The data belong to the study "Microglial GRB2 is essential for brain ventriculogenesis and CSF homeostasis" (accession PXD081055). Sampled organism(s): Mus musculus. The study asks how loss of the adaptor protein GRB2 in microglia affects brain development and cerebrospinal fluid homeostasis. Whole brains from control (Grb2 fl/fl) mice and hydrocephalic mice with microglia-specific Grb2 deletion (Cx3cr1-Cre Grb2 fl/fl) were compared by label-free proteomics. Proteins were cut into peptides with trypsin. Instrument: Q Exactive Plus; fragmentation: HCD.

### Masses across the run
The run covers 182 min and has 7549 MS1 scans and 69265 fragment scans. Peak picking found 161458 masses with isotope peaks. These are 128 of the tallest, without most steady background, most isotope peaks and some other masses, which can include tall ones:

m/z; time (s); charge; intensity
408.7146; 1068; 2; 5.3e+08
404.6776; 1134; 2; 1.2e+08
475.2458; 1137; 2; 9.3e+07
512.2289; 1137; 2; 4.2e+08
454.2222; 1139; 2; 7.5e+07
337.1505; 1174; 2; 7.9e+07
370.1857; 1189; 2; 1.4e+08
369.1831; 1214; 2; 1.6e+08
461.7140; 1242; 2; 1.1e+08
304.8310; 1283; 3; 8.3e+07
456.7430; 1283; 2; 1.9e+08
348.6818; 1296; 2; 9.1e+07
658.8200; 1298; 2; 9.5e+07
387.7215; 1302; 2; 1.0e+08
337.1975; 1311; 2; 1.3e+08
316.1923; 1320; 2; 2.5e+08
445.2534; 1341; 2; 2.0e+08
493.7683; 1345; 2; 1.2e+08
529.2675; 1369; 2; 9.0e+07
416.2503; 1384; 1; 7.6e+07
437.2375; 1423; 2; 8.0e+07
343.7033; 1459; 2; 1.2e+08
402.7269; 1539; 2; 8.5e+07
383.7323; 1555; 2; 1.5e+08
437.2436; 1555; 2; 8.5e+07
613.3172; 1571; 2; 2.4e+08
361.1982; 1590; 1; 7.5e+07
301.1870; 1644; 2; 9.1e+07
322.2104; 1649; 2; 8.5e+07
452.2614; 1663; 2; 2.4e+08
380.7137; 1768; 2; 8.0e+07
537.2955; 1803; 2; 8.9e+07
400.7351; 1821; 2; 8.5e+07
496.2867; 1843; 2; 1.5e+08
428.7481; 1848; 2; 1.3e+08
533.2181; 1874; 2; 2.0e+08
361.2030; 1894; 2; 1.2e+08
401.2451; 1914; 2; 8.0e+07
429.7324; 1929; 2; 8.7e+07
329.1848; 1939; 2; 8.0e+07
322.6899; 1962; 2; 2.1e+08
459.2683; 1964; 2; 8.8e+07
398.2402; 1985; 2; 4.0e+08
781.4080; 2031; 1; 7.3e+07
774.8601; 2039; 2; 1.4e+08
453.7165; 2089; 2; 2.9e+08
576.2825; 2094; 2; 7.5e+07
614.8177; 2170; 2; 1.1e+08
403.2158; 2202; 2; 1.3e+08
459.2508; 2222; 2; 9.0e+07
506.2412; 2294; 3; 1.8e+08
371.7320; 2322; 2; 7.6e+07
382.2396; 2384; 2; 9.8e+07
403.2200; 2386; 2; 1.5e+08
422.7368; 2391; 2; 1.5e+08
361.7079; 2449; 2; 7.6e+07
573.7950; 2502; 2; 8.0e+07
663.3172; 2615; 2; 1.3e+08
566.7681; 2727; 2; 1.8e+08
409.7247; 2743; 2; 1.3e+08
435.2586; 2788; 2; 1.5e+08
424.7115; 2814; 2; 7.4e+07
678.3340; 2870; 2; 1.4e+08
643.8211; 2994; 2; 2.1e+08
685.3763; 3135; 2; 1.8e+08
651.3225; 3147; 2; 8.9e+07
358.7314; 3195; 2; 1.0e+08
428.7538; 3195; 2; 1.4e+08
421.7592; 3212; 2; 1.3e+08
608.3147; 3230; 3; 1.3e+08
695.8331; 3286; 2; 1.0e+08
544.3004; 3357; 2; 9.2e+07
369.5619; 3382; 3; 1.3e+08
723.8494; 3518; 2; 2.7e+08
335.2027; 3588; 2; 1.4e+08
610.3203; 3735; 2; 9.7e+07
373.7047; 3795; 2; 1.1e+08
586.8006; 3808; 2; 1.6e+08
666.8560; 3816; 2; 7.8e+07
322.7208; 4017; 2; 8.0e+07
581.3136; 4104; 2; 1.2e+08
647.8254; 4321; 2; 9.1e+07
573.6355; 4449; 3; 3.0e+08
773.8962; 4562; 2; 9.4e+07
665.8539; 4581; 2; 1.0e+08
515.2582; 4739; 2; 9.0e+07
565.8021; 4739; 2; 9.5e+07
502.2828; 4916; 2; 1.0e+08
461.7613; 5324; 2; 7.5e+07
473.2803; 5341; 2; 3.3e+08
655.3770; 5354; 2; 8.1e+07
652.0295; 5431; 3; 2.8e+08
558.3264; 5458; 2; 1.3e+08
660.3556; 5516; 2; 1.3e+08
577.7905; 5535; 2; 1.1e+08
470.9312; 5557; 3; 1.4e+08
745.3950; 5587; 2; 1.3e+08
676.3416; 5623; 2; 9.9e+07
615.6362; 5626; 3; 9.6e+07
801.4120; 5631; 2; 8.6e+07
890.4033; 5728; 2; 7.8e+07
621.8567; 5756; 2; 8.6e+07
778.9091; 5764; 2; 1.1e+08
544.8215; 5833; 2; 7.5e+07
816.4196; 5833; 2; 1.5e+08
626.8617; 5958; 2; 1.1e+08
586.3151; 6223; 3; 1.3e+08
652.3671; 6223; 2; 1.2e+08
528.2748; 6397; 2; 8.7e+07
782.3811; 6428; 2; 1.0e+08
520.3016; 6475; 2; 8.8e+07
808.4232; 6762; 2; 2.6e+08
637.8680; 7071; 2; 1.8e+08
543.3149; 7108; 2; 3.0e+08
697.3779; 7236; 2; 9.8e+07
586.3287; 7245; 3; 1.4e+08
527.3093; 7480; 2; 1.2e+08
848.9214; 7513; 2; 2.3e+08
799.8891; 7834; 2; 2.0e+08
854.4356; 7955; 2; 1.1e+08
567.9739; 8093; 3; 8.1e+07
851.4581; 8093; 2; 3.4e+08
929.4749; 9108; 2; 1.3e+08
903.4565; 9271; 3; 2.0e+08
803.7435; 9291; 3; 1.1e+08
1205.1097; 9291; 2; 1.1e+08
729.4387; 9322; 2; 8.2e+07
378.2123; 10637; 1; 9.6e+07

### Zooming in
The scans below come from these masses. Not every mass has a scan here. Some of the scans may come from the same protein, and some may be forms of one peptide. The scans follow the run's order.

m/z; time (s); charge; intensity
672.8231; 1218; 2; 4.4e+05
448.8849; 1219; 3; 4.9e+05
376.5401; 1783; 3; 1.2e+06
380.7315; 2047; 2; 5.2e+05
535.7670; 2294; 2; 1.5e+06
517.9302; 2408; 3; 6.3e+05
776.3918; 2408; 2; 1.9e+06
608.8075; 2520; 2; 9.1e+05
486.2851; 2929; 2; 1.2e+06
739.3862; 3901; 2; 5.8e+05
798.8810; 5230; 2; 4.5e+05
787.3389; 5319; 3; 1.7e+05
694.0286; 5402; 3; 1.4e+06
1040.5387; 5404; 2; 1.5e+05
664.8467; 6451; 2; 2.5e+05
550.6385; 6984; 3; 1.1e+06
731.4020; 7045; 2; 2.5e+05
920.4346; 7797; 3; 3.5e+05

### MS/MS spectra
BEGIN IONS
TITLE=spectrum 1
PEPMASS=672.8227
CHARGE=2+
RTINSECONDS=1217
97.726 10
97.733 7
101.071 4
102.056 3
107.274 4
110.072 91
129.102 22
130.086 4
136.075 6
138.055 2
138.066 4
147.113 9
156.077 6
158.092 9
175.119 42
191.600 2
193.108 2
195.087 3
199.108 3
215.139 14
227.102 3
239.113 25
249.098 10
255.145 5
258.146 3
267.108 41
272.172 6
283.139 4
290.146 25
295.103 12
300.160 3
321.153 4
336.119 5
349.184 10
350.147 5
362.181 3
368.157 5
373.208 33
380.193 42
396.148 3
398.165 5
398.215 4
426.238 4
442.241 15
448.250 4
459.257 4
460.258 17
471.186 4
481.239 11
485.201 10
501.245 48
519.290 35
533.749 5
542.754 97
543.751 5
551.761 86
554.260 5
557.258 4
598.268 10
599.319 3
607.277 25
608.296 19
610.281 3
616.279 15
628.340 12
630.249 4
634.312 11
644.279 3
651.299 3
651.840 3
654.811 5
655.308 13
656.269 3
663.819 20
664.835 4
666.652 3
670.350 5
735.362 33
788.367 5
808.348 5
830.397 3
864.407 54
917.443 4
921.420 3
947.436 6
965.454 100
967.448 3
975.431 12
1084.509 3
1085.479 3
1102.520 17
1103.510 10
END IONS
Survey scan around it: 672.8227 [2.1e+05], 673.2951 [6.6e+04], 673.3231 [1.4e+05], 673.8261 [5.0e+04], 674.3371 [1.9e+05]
Assignments:
175.119  y1+
349.184  y3+
448.250  y4+
519.290  y5+
634.312  y6+
735.362  y7+
864.407  y8+
965.454  y9+
1102.520  y10+
551.761  y10++
616.279  y11++
380.193  b3+
481.239  b4+
610.281  b5+
158.092  y1-NH3+
947.436  y9-H2O+
1084.509  y10-H2O+
1085.479  y10-NH3+
542.754  y10-H2O++
607.277  y11-H2O++
362.181  b3-H2O+
808.348  b7-H2O+
215.139  a2+
663.819  p-H2O++
239.113  internal HT
249.098  internal EH-H2O
258.146  internal AVS
267.108  internal EH
350.147  internal EHT-H2O
368.157  internal EHT
102.056  immonium E
110.072  immonium H
Assignment: IEHTETDAVSSR
ID confidence: 0.99
Source protein: Mechanosensitive cation channel TMEM63B (Tmem63b, Q3TWI9)

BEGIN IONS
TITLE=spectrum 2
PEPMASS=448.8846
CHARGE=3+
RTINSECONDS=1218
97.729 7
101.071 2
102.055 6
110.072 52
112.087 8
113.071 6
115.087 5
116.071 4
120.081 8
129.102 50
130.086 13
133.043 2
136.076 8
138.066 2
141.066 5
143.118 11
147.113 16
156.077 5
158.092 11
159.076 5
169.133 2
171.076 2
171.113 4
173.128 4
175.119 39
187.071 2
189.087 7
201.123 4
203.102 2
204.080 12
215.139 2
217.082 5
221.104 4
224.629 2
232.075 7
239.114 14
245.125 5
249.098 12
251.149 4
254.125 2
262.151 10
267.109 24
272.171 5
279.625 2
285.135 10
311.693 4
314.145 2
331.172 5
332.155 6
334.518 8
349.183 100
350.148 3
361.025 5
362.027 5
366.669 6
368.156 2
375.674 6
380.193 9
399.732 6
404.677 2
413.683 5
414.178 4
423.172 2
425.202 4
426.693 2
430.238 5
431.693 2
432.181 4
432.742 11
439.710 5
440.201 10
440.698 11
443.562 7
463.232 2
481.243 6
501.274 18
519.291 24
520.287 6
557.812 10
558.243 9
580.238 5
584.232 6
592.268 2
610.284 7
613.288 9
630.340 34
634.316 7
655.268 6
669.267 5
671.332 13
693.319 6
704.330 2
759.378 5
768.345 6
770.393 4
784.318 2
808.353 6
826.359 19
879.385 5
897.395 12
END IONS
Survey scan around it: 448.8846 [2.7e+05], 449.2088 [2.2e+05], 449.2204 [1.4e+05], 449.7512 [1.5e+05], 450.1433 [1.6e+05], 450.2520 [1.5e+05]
The same neutral mass as scan 1, in a different charge state and at about the same time. Recurring here: scan 1's b3+, b4+, b5+, y1+, y3+, y5+ and y6+.
Assignments:
175.119  y1+
262.151  y2+
349.183  y3+
224.629  y4++
519.291  y5+
634.316  y6+
380.193  b3+
481.243  b4+
610.284  b5+
826.359  b7+
413.683  b7++
897.395  b8+
158.092  y1-NH3+
245.125  y2-NH3+
331.172  y3-H2O+
332.155  y3-NH3+
430.238  y4-H2O+
501.274  y5-H2O+
463.232  b4-H2O+
592.268  b5-H2O+
693.319  b6-H2O+
808.353  b7-H2O+
404.677  b7-H2O++
879.385  b8-H2O+
215.139  a2+
143.118  internal AV-CO
159.076  internal DA-CO
171.113  internal AV
187.071  internal DA
189.087  internal TD-CO
217.082  internal TD
221.104  internal HT-H2O
239.114  internal HT
249.098  internal EH-H2O
267.109  internal EH
350.148  internal EHT-H2O
368.156  internal EHT
102.055  immonium E
110.072  immonium H
112.087  immonium R-NH3
Assignment: IEHTETDAVSSR
ID confidence: 0.99
Source protein: Mechanosensitive cation channel TMEM63B (Tmem63b, Q3TWI9)

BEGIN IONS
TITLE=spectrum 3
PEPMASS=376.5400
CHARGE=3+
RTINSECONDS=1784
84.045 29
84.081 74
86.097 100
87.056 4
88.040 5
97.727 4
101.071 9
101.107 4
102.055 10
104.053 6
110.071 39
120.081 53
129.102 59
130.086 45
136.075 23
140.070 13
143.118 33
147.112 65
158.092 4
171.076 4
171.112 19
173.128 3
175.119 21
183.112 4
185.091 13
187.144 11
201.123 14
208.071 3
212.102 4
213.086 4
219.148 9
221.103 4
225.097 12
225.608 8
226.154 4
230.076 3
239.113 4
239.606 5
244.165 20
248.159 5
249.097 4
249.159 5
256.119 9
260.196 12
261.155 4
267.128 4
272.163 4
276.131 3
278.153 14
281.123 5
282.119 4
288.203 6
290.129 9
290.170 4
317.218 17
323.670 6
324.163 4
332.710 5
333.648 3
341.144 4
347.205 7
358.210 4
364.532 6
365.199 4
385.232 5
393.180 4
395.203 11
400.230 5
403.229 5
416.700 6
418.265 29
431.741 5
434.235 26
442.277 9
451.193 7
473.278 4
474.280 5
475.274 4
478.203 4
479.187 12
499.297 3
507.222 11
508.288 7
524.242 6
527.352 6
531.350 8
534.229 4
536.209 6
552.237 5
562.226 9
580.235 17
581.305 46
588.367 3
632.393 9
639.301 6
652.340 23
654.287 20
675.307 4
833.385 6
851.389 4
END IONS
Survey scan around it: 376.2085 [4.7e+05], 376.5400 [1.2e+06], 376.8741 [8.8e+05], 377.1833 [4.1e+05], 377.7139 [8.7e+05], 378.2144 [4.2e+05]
Assignments:
147.112  y1+
260.196  y2+
317.218  y3+
418.265  y4+
531.350  y5+
632.393  y6+
385.232  y7++
129.102  y1-H2O+
130.086  y1-NH3+
201.123  y4-NH3++
212.102  b2-H2O+
213.086  b2-NH3+
341.144  b3-H2O+
478.203  b4-H2O+
479.187  b4-NH3+
239.606  b4-H2O++
580.235  b5-NH3+
290.129  b5-H2O++
851.389  b8-NH3+
101.071  a1+
272.163  internal LTG
84.045  immonium E-H2O
84.081  immonium K-NH3
86.097  immonium L/I
101.107  immonium K
102.055  immonium E
110.071  immonium H
Assignment: QTEHTLTGLK
ID confidence: 0.99
Source protein: Fibronectin type III and SPRY domain-containing protein 1 (Fsd1, Q7TPM6)

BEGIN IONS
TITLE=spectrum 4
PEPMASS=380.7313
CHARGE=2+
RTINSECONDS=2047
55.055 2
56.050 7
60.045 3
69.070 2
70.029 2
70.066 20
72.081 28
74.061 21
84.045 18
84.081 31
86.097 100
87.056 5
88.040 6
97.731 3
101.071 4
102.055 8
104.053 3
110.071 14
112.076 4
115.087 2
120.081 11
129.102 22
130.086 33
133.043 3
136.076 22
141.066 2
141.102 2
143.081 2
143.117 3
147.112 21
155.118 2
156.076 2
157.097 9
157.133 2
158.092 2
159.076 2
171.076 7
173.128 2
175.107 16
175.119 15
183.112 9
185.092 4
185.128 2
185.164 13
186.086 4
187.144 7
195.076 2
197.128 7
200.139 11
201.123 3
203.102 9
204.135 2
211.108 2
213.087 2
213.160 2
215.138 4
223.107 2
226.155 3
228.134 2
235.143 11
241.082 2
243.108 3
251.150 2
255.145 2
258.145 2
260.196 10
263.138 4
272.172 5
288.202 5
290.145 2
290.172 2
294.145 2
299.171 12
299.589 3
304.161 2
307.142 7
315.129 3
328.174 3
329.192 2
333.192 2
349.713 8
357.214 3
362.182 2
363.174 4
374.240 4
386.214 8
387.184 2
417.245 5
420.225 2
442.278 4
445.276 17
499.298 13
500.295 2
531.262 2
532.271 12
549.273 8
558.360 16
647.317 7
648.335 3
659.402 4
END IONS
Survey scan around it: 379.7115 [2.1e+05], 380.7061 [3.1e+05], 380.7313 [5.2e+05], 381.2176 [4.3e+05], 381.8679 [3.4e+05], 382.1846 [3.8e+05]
Assignments:
147.112  y1+
260.196  y2+
374.240  y3+
445.276  y4+
558.360  y5+
659.402  y6+
203.102  b2+
129.102  y1-H2O+
130.086  y1-NH3+
357.214  y3-NH3+
185.092  b2-H2O+
74.061  a1+
175.107  a2+
299.171  internal IAN
84.081  immonium K-NH3
86.097  immonium L/I
87.056  immonium N
Assignment: TTIANLK
ID confidence: 0.99
Source protein: Mechanosensitive cation channel TMEM63B (Tmem63b, Q3TWI9)

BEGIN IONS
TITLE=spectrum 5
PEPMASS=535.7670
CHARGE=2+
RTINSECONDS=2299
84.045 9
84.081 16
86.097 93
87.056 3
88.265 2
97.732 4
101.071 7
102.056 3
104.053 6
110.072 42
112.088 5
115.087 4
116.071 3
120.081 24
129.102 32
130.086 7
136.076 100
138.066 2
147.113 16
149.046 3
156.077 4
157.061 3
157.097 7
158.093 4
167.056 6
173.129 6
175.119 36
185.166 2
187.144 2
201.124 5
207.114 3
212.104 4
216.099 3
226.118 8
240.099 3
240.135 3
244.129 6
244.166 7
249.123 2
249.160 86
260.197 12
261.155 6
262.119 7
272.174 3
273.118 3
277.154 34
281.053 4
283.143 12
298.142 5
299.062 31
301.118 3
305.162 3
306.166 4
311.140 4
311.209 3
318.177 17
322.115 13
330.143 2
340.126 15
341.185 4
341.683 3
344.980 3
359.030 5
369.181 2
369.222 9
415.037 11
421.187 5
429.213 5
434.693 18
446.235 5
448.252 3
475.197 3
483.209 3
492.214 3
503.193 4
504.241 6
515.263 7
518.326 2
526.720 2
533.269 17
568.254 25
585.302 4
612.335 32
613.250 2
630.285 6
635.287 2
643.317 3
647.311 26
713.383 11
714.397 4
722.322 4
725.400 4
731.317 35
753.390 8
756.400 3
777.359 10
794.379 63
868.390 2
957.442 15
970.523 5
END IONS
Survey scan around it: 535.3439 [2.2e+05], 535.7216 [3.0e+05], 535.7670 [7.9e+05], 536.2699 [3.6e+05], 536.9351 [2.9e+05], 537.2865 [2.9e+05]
Assignments:
147.113  y1+
261.155  y2+
318.177  y3+
446.235  y4+
533.269  y5+
647.311  y6+
794.379  y7+
957.442  y8+
277.154  b2+
129.102  y1-H2O+
130.086  y1-NH3+
244.129  y2-NH3+
429.213  y4-NH3+
630.285  y6-NH3+
777.359  y7-NH3+
249.160  a2+
216.099  internal SQ
262.119  internal FN
273.118  internal SQG
283.143  internal YF-CO
311.140  internal YF
330.143  internal NSQ
84.045  immonium Q-NH3
84.081  immonium K-NH3
86.097  immonium L/I
87.056  immonium N
101.071  immonium Q
120.081  immonium F
136.076  immonium Y
Assignment: LYFNSQGNK
ID confidence: 0.99
Source protein: DmX-like protein 2 (Dmxl2, Q8BPN8)

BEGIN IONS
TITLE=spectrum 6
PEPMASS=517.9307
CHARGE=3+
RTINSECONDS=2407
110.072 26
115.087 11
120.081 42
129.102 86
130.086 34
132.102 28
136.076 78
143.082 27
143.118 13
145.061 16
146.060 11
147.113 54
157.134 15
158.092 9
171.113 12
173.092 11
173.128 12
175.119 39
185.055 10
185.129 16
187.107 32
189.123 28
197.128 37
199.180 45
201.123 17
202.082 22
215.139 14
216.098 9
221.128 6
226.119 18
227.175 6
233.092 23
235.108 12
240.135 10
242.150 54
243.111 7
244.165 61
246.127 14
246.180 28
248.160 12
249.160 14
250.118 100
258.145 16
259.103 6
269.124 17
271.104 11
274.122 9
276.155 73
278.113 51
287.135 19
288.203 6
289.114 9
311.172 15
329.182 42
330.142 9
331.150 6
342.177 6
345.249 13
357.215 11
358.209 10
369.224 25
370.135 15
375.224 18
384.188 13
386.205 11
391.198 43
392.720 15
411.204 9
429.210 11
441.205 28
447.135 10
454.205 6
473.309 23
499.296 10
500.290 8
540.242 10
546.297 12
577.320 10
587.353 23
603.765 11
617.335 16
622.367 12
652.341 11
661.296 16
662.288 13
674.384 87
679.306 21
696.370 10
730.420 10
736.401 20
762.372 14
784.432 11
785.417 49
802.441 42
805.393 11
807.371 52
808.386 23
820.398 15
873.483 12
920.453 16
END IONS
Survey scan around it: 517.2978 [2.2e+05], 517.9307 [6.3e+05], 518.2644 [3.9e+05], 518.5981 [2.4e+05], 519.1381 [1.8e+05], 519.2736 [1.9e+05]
Assignments:
147.113  y1+
246.180  y2+
345.249  y3+
173.128  y3++
473.309  y5+
587.353  y6+
674.384  y7+
802.441  y8+
873.483  y9+
278.113  b2+
391.198  b3+
679.306  b6+
129.102  y1-H2O+
130.086  y1-NH3+
329.182  y7-NH3++
784.432  y8-H2O+
785.417  y8-NH3+
392.720  y8-H2O++
661.296  b6-H2O+
250.118  a2+
243.111  internal NGA
259.103  internal SNG
269.124  internal SAQ-H2O
271.104  internal SNS-H2O
287.135  internal SAQ
289.114  internal SNS
330.142  internal QSN
342.177  internal NGAV
136.076  immonium Y
Assignment: NYISNSAQSNGAVVK
ID confidence: 0.99
Source protein: Neurexin-1 (Nrxn1, Q9CS84) (or a close relative)

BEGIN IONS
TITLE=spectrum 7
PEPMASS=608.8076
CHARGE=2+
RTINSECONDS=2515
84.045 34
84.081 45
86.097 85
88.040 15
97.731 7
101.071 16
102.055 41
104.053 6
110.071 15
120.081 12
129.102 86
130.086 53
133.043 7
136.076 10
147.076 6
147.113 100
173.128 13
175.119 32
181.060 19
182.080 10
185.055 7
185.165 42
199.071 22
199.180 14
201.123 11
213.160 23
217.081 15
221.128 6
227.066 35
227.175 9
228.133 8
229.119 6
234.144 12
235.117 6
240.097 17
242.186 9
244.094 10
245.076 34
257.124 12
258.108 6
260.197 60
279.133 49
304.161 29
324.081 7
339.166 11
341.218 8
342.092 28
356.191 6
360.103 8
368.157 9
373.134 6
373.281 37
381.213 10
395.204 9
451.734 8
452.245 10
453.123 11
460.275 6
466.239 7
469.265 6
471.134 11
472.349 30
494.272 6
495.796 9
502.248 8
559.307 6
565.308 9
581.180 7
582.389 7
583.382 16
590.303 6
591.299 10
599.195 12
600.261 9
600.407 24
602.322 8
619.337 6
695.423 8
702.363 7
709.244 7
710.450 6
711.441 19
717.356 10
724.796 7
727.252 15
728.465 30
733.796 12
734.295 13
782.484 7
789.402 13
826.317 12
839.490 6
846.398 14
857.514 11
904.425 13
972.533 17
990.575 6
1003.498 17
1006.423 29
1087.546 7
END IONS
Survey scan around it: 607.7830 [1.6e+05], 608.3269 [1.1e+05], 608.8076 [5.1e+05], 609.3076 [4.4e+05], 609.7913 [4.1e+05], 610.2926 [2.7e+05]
Assignments:
147.113  y1+
260.197  y2+
373.281  y3+
472.349  y4+
600.407  y5+
728.465  y6+
857.514  y7+
972.533  y8+
245.076  b2+
360.103  b3+
129.102  y1-H2O+
130.086  y1-NH3+
242.186  y2-H2O+
583.382  y5-NH3+
711.441  y6-NH3+
839.490  y7-H2O+
227.066  b2-H2O+
342.092  b3-H2O+
471.134  b4-H2O+
599.195  b5-H2O+
727.252  b6-H2O+
826.317  b7-H2O+
102.055  a1+
217.081  a2+
185.165  internal VI-CO
199.180  internal II-CO
213.160  internal VI
227.175  internal II
228.133  internal QV
240.097  internal EQ-H2O
257.124  internal QQ
258.108  internal EQ
341.218  internal QVI
356.191  internal QQV
373.134  internal DEQ
84.045  immonium E-H2O
84.081  immonium K-NH3
86.097  immonium L/I
88.040  immonium D
101.071  immonium Q
Assignment: EDDEQQVIIK
ID confidence: 0.99
Source protein: DmX-like protein 2 (Dmxl2, Q8BPN8)

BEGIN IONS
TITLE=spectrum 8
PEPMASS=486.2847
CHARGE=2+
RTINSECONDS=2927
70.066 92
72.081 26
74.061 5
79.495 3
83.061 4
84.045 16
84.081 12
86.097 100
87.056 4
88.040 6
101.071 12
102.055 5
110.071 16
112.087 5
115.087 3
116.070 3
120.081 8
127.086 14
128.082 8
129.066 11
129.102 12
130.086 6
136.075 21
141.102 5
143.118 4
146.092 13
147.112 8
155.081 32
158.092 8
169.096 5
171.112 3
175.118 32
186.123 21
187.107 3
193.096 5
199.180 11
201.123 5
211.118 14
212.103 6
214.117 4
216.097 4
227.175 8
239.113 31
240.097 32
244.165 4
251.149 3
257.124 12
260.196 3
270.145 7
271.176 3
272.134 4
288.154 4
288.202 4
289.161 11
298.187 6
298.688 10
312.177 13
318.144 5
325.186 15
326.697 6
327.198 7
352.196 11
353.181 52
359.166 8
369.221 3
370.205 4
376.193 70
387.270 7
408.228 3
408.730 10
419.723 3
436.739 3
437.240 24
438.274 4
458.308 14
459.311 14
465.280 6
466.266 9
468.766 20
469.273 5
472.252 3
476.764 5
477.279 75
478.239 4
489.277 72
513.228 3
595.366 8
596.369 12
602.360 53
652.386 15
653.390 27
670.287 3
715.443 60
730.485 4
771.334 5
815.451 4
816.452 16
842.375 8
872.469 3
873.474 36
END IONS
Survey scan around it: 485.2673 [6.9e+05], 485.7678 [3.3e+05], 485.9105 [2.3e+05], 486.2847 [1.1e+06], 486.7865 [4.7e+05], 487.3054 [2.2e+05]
Assignments:
175.118  y1+
289.161  y3+
376.193  y4+
489.277  y5+
602.360  y6+
715.443  y7+
257.124  b2+
370.205  b3+
596.369  b5+
158.092  y1-NH3+
272.134  y3-NH3+
359.166  y4-NH3+
472.252  y5-NH3+
239.113  b2-H2O+
240.097  b2-NH3+
352.196  b3-H2O+
353.181  b3-NH3+
465.280  b4-H2O+
466.266  b4-NH3+
101.071  a1+
477.279  p-H2O++
199.180  internal LL-CO
201.123  internal IS
227.175  internal LL
84.045  immonium Q-NH3
86.097  immonium L/I
112.087  immonium R-NH3
Assignment: QQLLISGGR
ID confidence: 0.99
Source protein: DmX-like protein 2 (Dmxl2, Q8BPN8)

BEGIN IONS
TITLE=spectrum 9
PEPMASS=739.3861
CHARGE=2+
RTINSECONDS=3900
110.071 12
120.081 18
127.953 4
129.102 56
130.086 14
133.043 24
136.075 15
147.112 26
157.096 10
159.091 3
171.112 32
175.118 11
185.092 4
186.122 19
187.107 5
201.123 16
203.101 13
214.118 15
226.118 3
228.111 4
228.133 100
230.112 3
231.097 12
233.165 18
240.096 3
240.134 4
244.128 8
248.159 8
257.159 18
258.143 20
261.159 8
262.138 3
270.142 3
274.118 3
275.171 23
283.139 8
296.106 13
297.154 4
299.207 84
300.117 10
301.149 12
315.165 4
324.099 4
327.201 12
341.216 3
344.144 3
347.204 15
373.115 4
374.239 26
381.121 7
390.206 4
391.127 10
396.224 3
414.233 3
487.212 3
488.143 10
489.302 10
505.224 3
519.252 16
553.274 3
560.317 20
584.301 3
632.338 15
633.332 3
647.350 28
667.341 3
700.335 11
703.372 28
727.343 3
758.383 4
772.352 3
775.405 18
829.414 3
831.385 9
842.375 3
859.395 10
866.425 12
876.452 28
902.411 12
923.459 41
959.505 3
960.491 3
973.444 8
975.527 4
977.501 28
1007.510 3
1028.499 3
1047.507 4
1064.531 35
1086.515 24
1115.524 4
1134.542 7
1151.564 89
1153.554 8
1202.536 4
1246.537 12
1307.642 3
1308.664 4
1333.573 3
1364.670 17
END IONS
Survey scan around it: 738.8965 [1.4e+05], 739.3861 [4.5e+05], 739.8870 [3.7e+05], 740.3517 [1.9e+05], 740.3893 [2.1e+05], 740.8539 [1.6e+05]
Assignments:
147.112  y1+
275.171  y2+
374.239  y3+
560.317  y4+
647.350  y5+
775.405  y6+
876.452  y7+
977.501  y8+
1064.531  y9+
1151.564  y10+
1364.670  y13+
171.112  b2+
228.133  b3+
327.201  b4+
414.233  b5+
129.102  y1-H2O+
130.086  y1-NH3+
257.159  y2-H2O+
258.143  y2-NH3+
758.383  y6-NH3+
1047.507  y9-NH3+
1134.542  y10-NH3+
396.224  b5-H2O+
584.301  b7-H2O+
1086.515  b11-H2O+
299.207  a4+
157.096  internal GV
185.092  internal TT-H2O
187.107  internal VS
203.101  internal TT
214.118  internal GGV
226.118  internal GVS-H2O
230.112  internal TQ
244.128  internal GVS
274.118  internal SW
301.149  internal GGVS
159.091  immonium W
Assignment: IGGVSSTTQSWVQK
ID confidence: 0.99
Source protein: Band 4.1-like protein 3 (Epb41l3, Q9WV92)

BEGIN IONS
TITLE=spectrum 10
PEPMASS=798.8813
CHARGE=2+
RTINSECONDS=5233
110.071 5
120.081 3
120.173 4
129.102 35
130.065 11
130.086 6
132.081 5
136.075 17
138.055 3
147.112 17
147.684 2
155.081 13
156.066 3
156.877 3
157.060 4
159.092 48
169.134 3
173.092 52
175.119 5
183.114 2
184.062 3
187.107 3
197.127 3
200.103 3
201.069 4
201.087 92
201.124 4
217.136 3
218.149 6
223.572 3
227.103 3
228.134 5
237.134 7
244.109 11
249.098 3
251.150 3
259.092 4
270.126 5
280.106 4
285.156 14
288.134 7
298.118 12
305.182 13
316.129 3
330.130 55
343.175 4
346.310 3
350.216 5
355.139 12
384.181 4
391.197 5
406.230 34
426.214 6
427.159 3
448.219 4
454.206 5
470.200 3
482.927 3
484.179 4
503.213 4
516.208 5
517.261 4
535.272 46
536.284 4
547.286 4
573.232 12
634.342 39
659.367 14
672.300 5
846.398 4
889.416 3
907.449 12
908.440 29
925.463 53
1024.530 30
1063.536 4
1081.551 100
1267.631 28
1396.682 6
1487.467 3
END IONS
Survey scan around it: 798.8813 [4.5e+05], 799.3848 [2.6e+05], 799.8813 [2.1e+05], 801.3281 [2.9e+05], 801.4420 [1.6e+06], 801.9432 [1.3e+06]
Assignments:
147.112  y1+
218.149  y2+
305.182  y3+
406.230  y4+
535.272  y5+
634.342  y6+
925.463  y8+
1024.530  y9+
1081.551  y10+
1267.631  y11+
1396.682  y12+
201.087  b2+
330.130  b3+
516.208  b4+
573.232  b5+
672.300  b6+
129.102  y1-H2O+
130.086  y1-NH3+
201.124  y2-NH3+
517.261  y5-H2O+
907.449  y8-H2O+
908.440  y8-NH3+
1063.536  y10-H2O+
173.092  a2+
228.134  internal VQ
244.109  internal WG
259.092  internal EE
285.156  internal GVQ
288.134  internal EW-CO
298.118  internal EW-H2O
316.129  internal EW
343.175  internal WGV
391.197  internal VQY
448.219  internal GVQY
136.075  immonium Y
159.092  immonium W
Assignment: AEEWGVQYVETSAK
ID confidence: 0.99
Source protein: Ras-related protein Ral-B (Ralb, Q9JIW9)

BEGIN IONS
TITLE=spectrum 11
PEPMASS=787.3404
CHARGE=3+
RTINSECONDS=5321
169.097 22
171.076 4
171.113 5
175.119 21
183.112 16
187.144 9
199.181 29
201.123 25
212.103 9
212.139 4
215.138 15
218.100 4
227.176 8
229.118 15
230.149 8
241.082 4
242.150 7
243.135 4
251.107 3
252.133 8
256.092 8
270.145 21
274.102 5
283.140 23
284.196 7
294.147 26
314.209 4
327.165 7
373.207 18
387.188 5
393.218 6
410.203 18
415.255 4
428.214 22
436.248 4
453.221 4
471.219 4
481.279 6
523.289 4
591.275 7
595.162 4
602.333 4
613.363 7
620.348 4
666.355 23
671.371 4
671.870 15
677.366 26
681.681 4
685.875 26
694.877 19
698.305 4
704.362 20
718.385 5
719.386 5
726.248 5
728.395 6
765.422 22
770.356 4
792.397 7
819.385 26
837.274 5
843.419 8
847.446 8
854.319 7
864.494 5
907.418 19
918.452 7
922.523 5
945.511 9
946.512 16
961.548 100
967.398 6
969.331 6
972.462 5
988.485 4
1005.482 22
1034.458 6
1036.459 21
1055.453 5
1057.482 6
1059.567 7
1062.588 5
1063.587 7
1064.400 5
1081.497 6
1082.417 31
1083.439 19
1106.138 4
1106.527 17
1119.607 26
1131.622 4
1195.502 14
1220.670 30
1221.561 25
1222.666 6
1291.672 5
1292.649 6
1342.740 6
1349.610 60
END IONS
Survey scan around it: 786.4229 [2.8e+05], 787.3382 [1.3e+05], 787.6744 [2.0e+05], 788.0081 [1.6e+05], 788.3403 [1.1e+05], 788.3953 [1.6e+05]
Assignments:
294.147  y2+
393.218  y3+
620.348  y6+
677.366  y7+
792.397  y8+
907.418  y9+
1036.459  y10+
1349.610  y13+
229.118  b2+
1082.417  b10+
1195.502  b11+
230.149  y2-CH4SO+
613.363  y7-CH4SO+
728.395  y8-CH4SO+
843.419  y9-CH4SO+
972.462  y10-CH4SO+
1064.400  b10-H2O+
201.123  a2+
242.150  internal GAL
Assignment: LDWGDDHDGALEEDDGGGLVM[+15.9949]K
ID confidence: 0.99
Source protein: DmX-like protein 2 (Dmxl2, Q8BPN8)

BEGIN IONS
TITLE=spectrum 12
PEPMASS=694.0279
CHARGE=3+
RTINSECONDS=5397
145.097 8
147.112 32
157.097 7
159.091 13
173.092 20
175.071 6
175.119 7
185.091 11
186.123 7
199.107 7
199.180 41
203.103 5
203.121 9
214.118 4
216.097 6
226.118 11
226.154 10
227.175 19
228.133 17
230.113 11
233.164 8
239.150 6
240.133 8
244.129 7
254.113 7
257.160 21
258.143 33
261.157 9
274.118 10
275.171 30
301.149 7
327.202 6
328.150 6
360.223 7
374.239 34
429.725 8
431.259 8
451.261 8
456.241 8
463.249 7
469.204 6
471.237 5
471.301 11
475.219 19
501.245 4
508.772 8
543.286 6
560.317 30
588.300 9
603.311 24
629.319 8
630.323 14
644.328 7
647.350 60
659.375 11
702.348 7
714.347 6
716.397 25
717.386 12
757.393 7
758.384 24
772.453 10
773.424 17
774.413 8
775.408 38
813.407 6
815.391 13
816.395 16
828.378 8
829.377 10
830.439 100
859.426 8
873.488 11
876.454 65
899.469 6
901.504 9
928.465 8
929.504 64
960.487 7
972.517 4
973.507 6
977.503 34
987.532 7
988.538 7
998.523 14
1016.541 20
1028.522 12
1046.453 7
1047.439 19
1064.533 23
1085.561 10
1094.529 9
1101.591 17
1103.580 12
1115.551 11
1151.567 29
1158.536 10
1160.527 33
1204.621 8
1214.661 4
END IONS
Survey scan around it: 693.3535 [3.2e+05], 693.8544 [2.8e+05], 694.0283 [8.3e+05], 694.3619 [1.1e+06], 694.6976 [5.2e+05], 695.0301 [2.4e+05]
Compared with scan 9, this peptide measures about 602.30 Da heavier. Shared peaks include scan 9's y3+, y4+, y5+, y6+, y7+, y8+, y9+ and y10+. Shifted by that mass: scan 9's b2+ to 773.424 (b7+ here), b3+ to 830.439 (b8+ here), b4+ to 929.504 (b9+ here), b5+ to 1016.541 (b10+ here).
Assignments:
147.112  y1+
275.171  y2+
374.239  y3+
560.317  y4+
647.350  y5+
775.408  y6+
876.454  y7+
977.503  y8+
1064.533  y9+
1151.567  y10+
226.154  b2+
327.202  b3+
456.241  b4+
603.311  b5+
716.397  b6+
773.424  b7+
830.439  b8+
929.504  b9+
1016.541  b10+
508.772  b10++
1103.580  b11+
1204.621  b12+
257.160  y2-H2O+
258.143  y2-NH3+
543.286  y4-NH3+
630.323  y5-NH3+
757.393  y6-H2O+
758.384  y6-NH3+
859.426  y7-NH3+
429.725  y7-H2O++
813.407  b8-NH3+
998.523  b10-H2O+
1085.561  b11-H2O+
644.328  b13-H2O++
988.538  a10+
157.097  internal GV
175.071  internal SS
185.091  internal TT-H2O
199.107  internal PT
203.103  internal TT
214.118  internal GGV
216.097  internal QS
226.118  internal GVS-H2O
228.133  internal VQ
230.113  internal TQ
233.164  internal FI-CO
244.129  internal GVS
261.157  internal FI
274.118  internal SW
301.149  internal GGVS
328.150  internal PTE
475.219  internal PTEF
501.245  internal QSWV
588.300  internal PTEFI
159.091  immonium W
Assignment: KPTEFIGGVSSTTQSWVQK
ID confidence: 0.99
Source protein: Band 4.1-like protein 3 (Epb41l3, Q9WV92)

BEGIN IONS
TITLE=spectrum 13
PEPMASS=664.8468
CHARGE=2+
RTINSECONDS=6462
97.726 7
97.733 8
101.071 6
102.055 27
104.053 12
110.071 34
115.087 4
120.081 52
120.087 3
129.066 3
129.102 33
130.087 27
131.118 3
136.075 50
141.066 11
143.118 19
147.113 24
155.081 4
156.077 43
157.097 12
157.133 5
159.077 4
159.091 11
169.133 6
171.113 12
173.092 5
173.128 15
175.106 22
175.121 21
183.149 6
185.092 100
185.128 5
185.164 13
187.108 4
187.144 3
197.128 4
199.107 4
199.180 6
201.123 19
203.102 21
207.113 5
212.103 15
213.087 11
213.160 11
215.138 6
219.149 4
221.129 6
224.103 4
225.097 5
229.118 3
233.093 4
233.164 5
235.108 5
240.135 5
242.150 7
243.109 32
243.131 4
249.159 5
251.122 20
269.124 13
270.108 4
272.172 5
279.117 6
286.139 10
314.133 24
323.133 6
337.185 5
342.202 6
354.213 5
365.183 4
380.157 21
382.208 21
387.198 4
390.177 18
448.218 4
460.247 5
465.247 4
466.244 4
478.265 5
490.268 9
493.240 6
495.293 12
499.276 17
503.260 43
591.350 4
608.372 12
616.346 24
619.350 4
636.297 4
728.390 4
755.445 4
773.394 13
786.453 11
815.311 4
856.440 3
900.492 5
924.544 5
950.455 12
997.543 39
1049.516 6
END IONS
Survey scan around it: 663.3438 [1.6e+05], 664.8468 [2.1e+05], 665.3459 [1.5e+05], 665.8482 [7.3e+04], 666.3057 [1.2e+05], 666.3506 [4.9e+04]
Assignments:
156.077  y1+
243.109  y2+
390.177  y3+
503.260  y4+
616.346  y5+
786.453  y7+
900.492  y8+
997.543  y9+
499.276  y9++
203.102  b2+
225.097  y2-H2O+
490.268  y9-H2O++
185.092  b2-H2O+
314.133  b3-H2O+
175.106  a2+
143.118  internal GL-CO
171.113  internal GL
207.113  internal FS-CO
212.103  internal PN
235.108  internal FS
269.124  internal PNG
382.208  internal PNGL
495.293  internal PNGLI
608.372  internal PNGLIL
102.055  immonium E
110.071  immonium H
120.081  immonium F
Assignment: TTEPNGLILFSH
ID confidence: 0.99
Source protein: Neurexin-1 (Nrxn1, Q9CS84)

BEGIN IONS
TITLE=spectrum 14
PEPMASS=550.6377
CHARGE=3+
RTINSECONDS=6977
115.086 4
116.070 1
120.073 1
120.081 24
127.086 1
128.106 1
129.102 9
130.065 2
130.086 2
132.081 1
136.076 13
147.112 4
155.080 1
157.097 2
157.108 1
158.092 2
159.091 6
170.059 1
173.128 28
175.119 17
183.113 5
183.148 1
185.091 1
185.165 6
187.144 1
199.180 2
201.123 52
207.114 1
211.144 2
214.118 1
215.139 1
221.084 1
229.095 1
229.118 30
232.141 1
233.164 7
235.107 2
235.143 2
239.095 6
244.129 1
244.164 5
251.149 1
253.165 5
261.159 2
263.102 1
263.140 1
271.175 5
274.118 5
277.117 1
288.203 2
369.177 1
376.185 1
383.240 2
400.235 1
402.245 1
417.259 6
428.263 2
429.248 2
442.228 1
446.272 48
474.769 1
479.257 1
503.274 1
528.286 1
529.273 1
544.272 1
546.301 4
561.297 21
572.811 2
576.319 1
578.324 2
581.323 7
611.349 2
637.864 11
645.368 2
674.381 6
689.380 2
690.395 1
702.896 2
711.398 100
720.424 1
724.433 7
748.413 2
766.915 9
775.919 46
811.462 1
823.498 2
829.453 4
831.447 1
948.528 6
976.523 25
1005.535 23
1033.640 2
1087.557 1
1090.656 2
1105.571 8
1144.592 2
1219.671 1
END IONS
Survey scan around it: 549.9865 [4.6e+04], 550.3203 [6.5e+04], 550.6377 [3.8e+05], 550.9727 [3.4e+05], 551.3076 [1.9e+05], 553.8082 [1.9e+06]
Assignments:
175.119  y1+
288.203  y2+
446.272  y4+
561.297  y5+
674.381  y6+
1005.535  y9+
503.274  y9++
581.323  y10++
637.864  y11++
711.398  y12++
775.919  y13++
229.118  b2+
376.185  b3+
645.368  b5+
829.453  b7+
976.523  b8+
157.108  y1-H2O+
158.092  y1-NH3+
271.175  y2-NH3+
428.263  y4-H2O+
429.248  y4-NH3+
544.272  y5-NH3+
572.811  y10-NH3++
766.915  y13-H2O++
201.123  a2+
948.528  a8+
157.097  internal PS-CO
185.091  internal PS
187.144  internal TI-CO
207.114  internal SF-CO
215.139  internal TI
233.164  internal FL-CO
235.107  internal SF
261.159  internal FL
277.117  internal EF
417.259  internal FLR
546.301  internal EFLR
120.081  immonium F
Assignment: VEFLRPSFIDGTIR
ID confidence: 0.99
Source protein: Nectin-1 (Nectin1, Q9JKF6)

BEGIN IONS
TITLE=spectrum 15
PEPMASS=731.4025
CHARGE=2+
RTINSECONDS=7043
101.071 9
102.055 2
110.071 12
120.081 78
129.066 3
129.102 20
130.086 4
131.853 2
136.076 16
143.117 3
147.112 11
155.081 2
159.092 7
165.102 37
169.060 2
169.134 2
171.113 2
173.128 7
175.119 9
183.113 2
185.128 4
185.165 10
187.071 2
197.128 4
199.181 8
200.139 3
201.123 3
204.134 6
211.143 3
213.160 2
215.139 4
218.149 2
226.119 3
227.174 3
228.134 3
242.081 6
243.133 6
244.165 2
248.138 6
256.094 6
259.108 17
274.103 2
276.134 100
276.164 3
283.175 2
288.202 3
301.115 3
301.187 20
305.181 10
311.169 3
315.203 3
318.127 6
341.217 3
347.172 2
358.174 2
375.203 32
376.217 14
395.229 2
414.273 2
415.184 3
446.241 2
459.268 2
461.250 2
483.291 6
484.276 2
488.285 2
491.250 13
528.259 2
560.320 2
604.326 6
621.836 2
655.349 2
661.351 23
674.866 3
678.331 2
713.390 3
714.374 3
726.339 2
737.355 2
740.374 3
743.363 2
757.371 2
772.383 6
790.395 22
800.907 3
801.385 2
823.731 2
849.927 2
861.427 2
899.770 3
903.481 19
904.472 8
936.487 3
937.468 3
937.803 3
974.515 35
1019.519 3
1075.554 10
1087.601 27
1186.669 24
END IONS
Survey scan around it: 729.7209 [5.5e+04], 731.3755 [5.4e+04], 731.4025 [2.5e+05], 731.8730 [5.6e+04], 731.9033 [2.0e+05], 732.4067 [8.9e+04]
Assignments:
147.112  y1+
204.134  y2+
305.181  y3+
376.217  y4+
491.250  y5+
604.326  y6+
661.351  y7+
790.395  y8+
903.481  y9+
974.515  y10+
1087.601  y11+
1186.669  y12+
276.134  b2+
375.203  b3+
488.285  b4+
129.102  y1-H2O+
130.086  y1-NH3+
772.383  y8-H2O+
259.108  b2-NH3+
358.174  b3-NH3+
248.138  a2+
143.117  internal GL-CO
169.060  internal EG-H2O
171.113  internal GL
185.128  internal IA
185.165  internal VI-CO
187.071  internal EG
200.139  internal QV-CO
213.160  internal VI
215.139  internal IE-CO
228.134  internal QV
243.133  internal IE
341.217  internal QVI
415.184  internal EGLD
101.071  immonium Q
102.055  immonium E
120.081  immonium F
Assignment: FQVIAIEGLDATGK
ID confidence: 0.99
Source protein: UMP-CMP kinase 2, mitochondrial (Cmpk2, Q3U5Q7)

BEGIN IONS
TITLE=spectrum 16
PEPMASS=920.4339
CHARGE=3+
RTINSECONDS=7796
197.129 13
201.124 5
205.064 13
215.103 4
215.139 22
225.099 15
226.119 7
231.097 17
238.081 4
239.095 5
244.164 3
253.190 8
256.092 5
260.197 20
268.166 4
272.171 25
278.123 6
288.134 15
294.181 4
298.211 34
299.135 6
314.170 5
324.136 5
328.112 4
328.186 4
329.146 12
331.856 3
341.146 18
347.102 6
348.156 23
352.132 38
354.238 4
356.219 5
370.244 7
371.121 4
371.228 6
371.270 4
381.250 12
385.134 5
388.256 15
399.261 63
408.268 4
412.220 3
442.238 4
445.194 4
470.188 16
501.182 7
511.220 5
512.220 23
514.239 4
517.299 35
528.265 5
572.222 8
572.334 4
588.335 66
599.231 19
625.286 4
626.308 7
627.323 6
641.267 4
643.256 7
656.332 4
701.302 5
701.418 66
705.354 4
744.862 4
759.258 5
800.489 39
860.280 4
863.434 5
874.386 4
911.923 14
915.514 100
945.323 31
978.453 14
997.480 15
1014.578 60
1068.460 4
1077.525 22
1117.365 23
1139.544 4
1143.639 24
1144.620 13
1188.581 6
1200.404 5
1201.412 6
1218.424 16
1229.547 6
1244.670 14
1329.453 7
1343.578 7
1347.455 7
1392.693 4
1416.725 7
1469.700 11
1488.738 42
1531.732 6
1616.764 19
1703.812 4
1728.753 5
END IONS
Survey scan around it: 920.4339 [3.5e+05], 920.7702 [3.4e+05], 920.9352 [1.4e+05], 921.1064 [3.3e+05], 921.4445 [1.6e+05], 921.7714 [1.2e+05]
Assignments:
260.197  y2+
388.256  y3+
517.299  y4+
588.335  y5+
701.418  y6+
800.489  y7+
915.514  y8+
1014.578  y9+
1143.639  y10+
1244.670  y11+
1416.725  y13+
1531.732  y14+
1068.460  y19++
298.211  b3+
399.261  b4+
997.480  b9+
1343.578  b12+
370.244  y3-H2O+
371.228  y3-NH3+
381.250  b4-H2O+
197.129  internal LT-H2O
215.103  internal VD
215.139  internal LT
226.119  internal PQ
231.097  internal TE
314.170  internal VDV
328.186  internal DVI
329.146  internal AEQ
341.146  internal PQD
347.102  internal C[+57.0215]AD
445.194  internal DTEV
470.188  internal PQDE
599.231  internal PQDEE
759.258  internal PQDEEC[+57.0215]
Assignment: ALLTPQDEEC[+57.0215]ADGDTEVDVIAEQLK
ID confidence: 0.99
Source protein: DmX-like protein 2 (Dmxl2, Q8BPN8)

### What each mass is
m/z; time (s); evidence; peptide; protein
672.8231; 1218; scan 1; IEHTETDAVSSR; Tmem63b
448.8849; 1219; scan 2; IEHTETDAVSSR; Tmem63b
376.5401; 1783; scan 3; QTEHTLTGLK; Fsd1
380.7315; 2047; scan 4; TTIANLK; Tmem63b
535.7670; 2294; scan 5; LYFNSQGNK; Dmxl2
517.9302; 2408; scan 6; NYISNSAQSNGAVVK; Nrxn1 (or a close relative)
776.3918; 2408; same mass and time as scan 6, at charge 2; NYISNSAQSNGAVVK; Nrxn1 (or a close relative)
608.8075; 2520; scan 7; EDDEQQVIIK; Dmxl2
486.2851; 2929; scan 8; QQLLISGGR; Dmxl2
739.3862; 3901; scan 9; IGGVSSTTQSWVQK; Epb41l3
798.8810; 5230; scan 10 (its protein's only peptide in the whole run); AEEWGVQYVETSAK; Ralb (rests on one peptide)
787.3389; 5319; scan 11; LDWGDDHDGALEEDDGGGLVM[+15.9949]K; Dmxl2
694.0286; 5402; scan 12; KPTEFIGGVSSTTQSWVQK; Epb41l3
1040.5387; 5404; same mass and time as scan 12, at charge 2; KPTEFIGGVSSTTQSWVQK; Epb41l3
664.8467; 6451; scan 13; TTEPNGLILFSH; Nrxn1
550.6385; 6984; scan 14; VEFLRPSFIDGTIR; Nectin1
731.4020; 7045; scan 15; FQVIAIEGLDATGK; Cmpk2
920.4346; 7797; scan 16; ALLTPQDEEC[+57.0215]ADGDTEVDVIAEQLK; Dmxl2

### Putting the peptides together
- Scans 1, 2 and 4: 2 peptides of Mechanosensitive cation channel TMEM63B (Tmem63b, Q3TWI9). These scans cover residues 193-199 and 743-754 of its 832 residues.
- Scans 5, 7, 8, 11 and 16: 5 peptides of DmX-like protein 2 (Dmxl2, Q8BPN8). These scans cover residues 1821-1830, 1975-1996, 2014-2038, 2808-2816 and 2908-2916 of its 3032 residues.
- Scans 6 and 13: 2 peptides of Neurexin-1 (Nrxn1, Q9CS84). These scans cover residues 517-528 and 1477-1491 of its 1514 residues. 1 of the peptides could also come from a close relative.
- Scans 9 and 12: 2 peptides of Band 4.1-like protein 3 (Epb41l3, Q9WV92). These scans cover residues 646-664 of its 929 residues.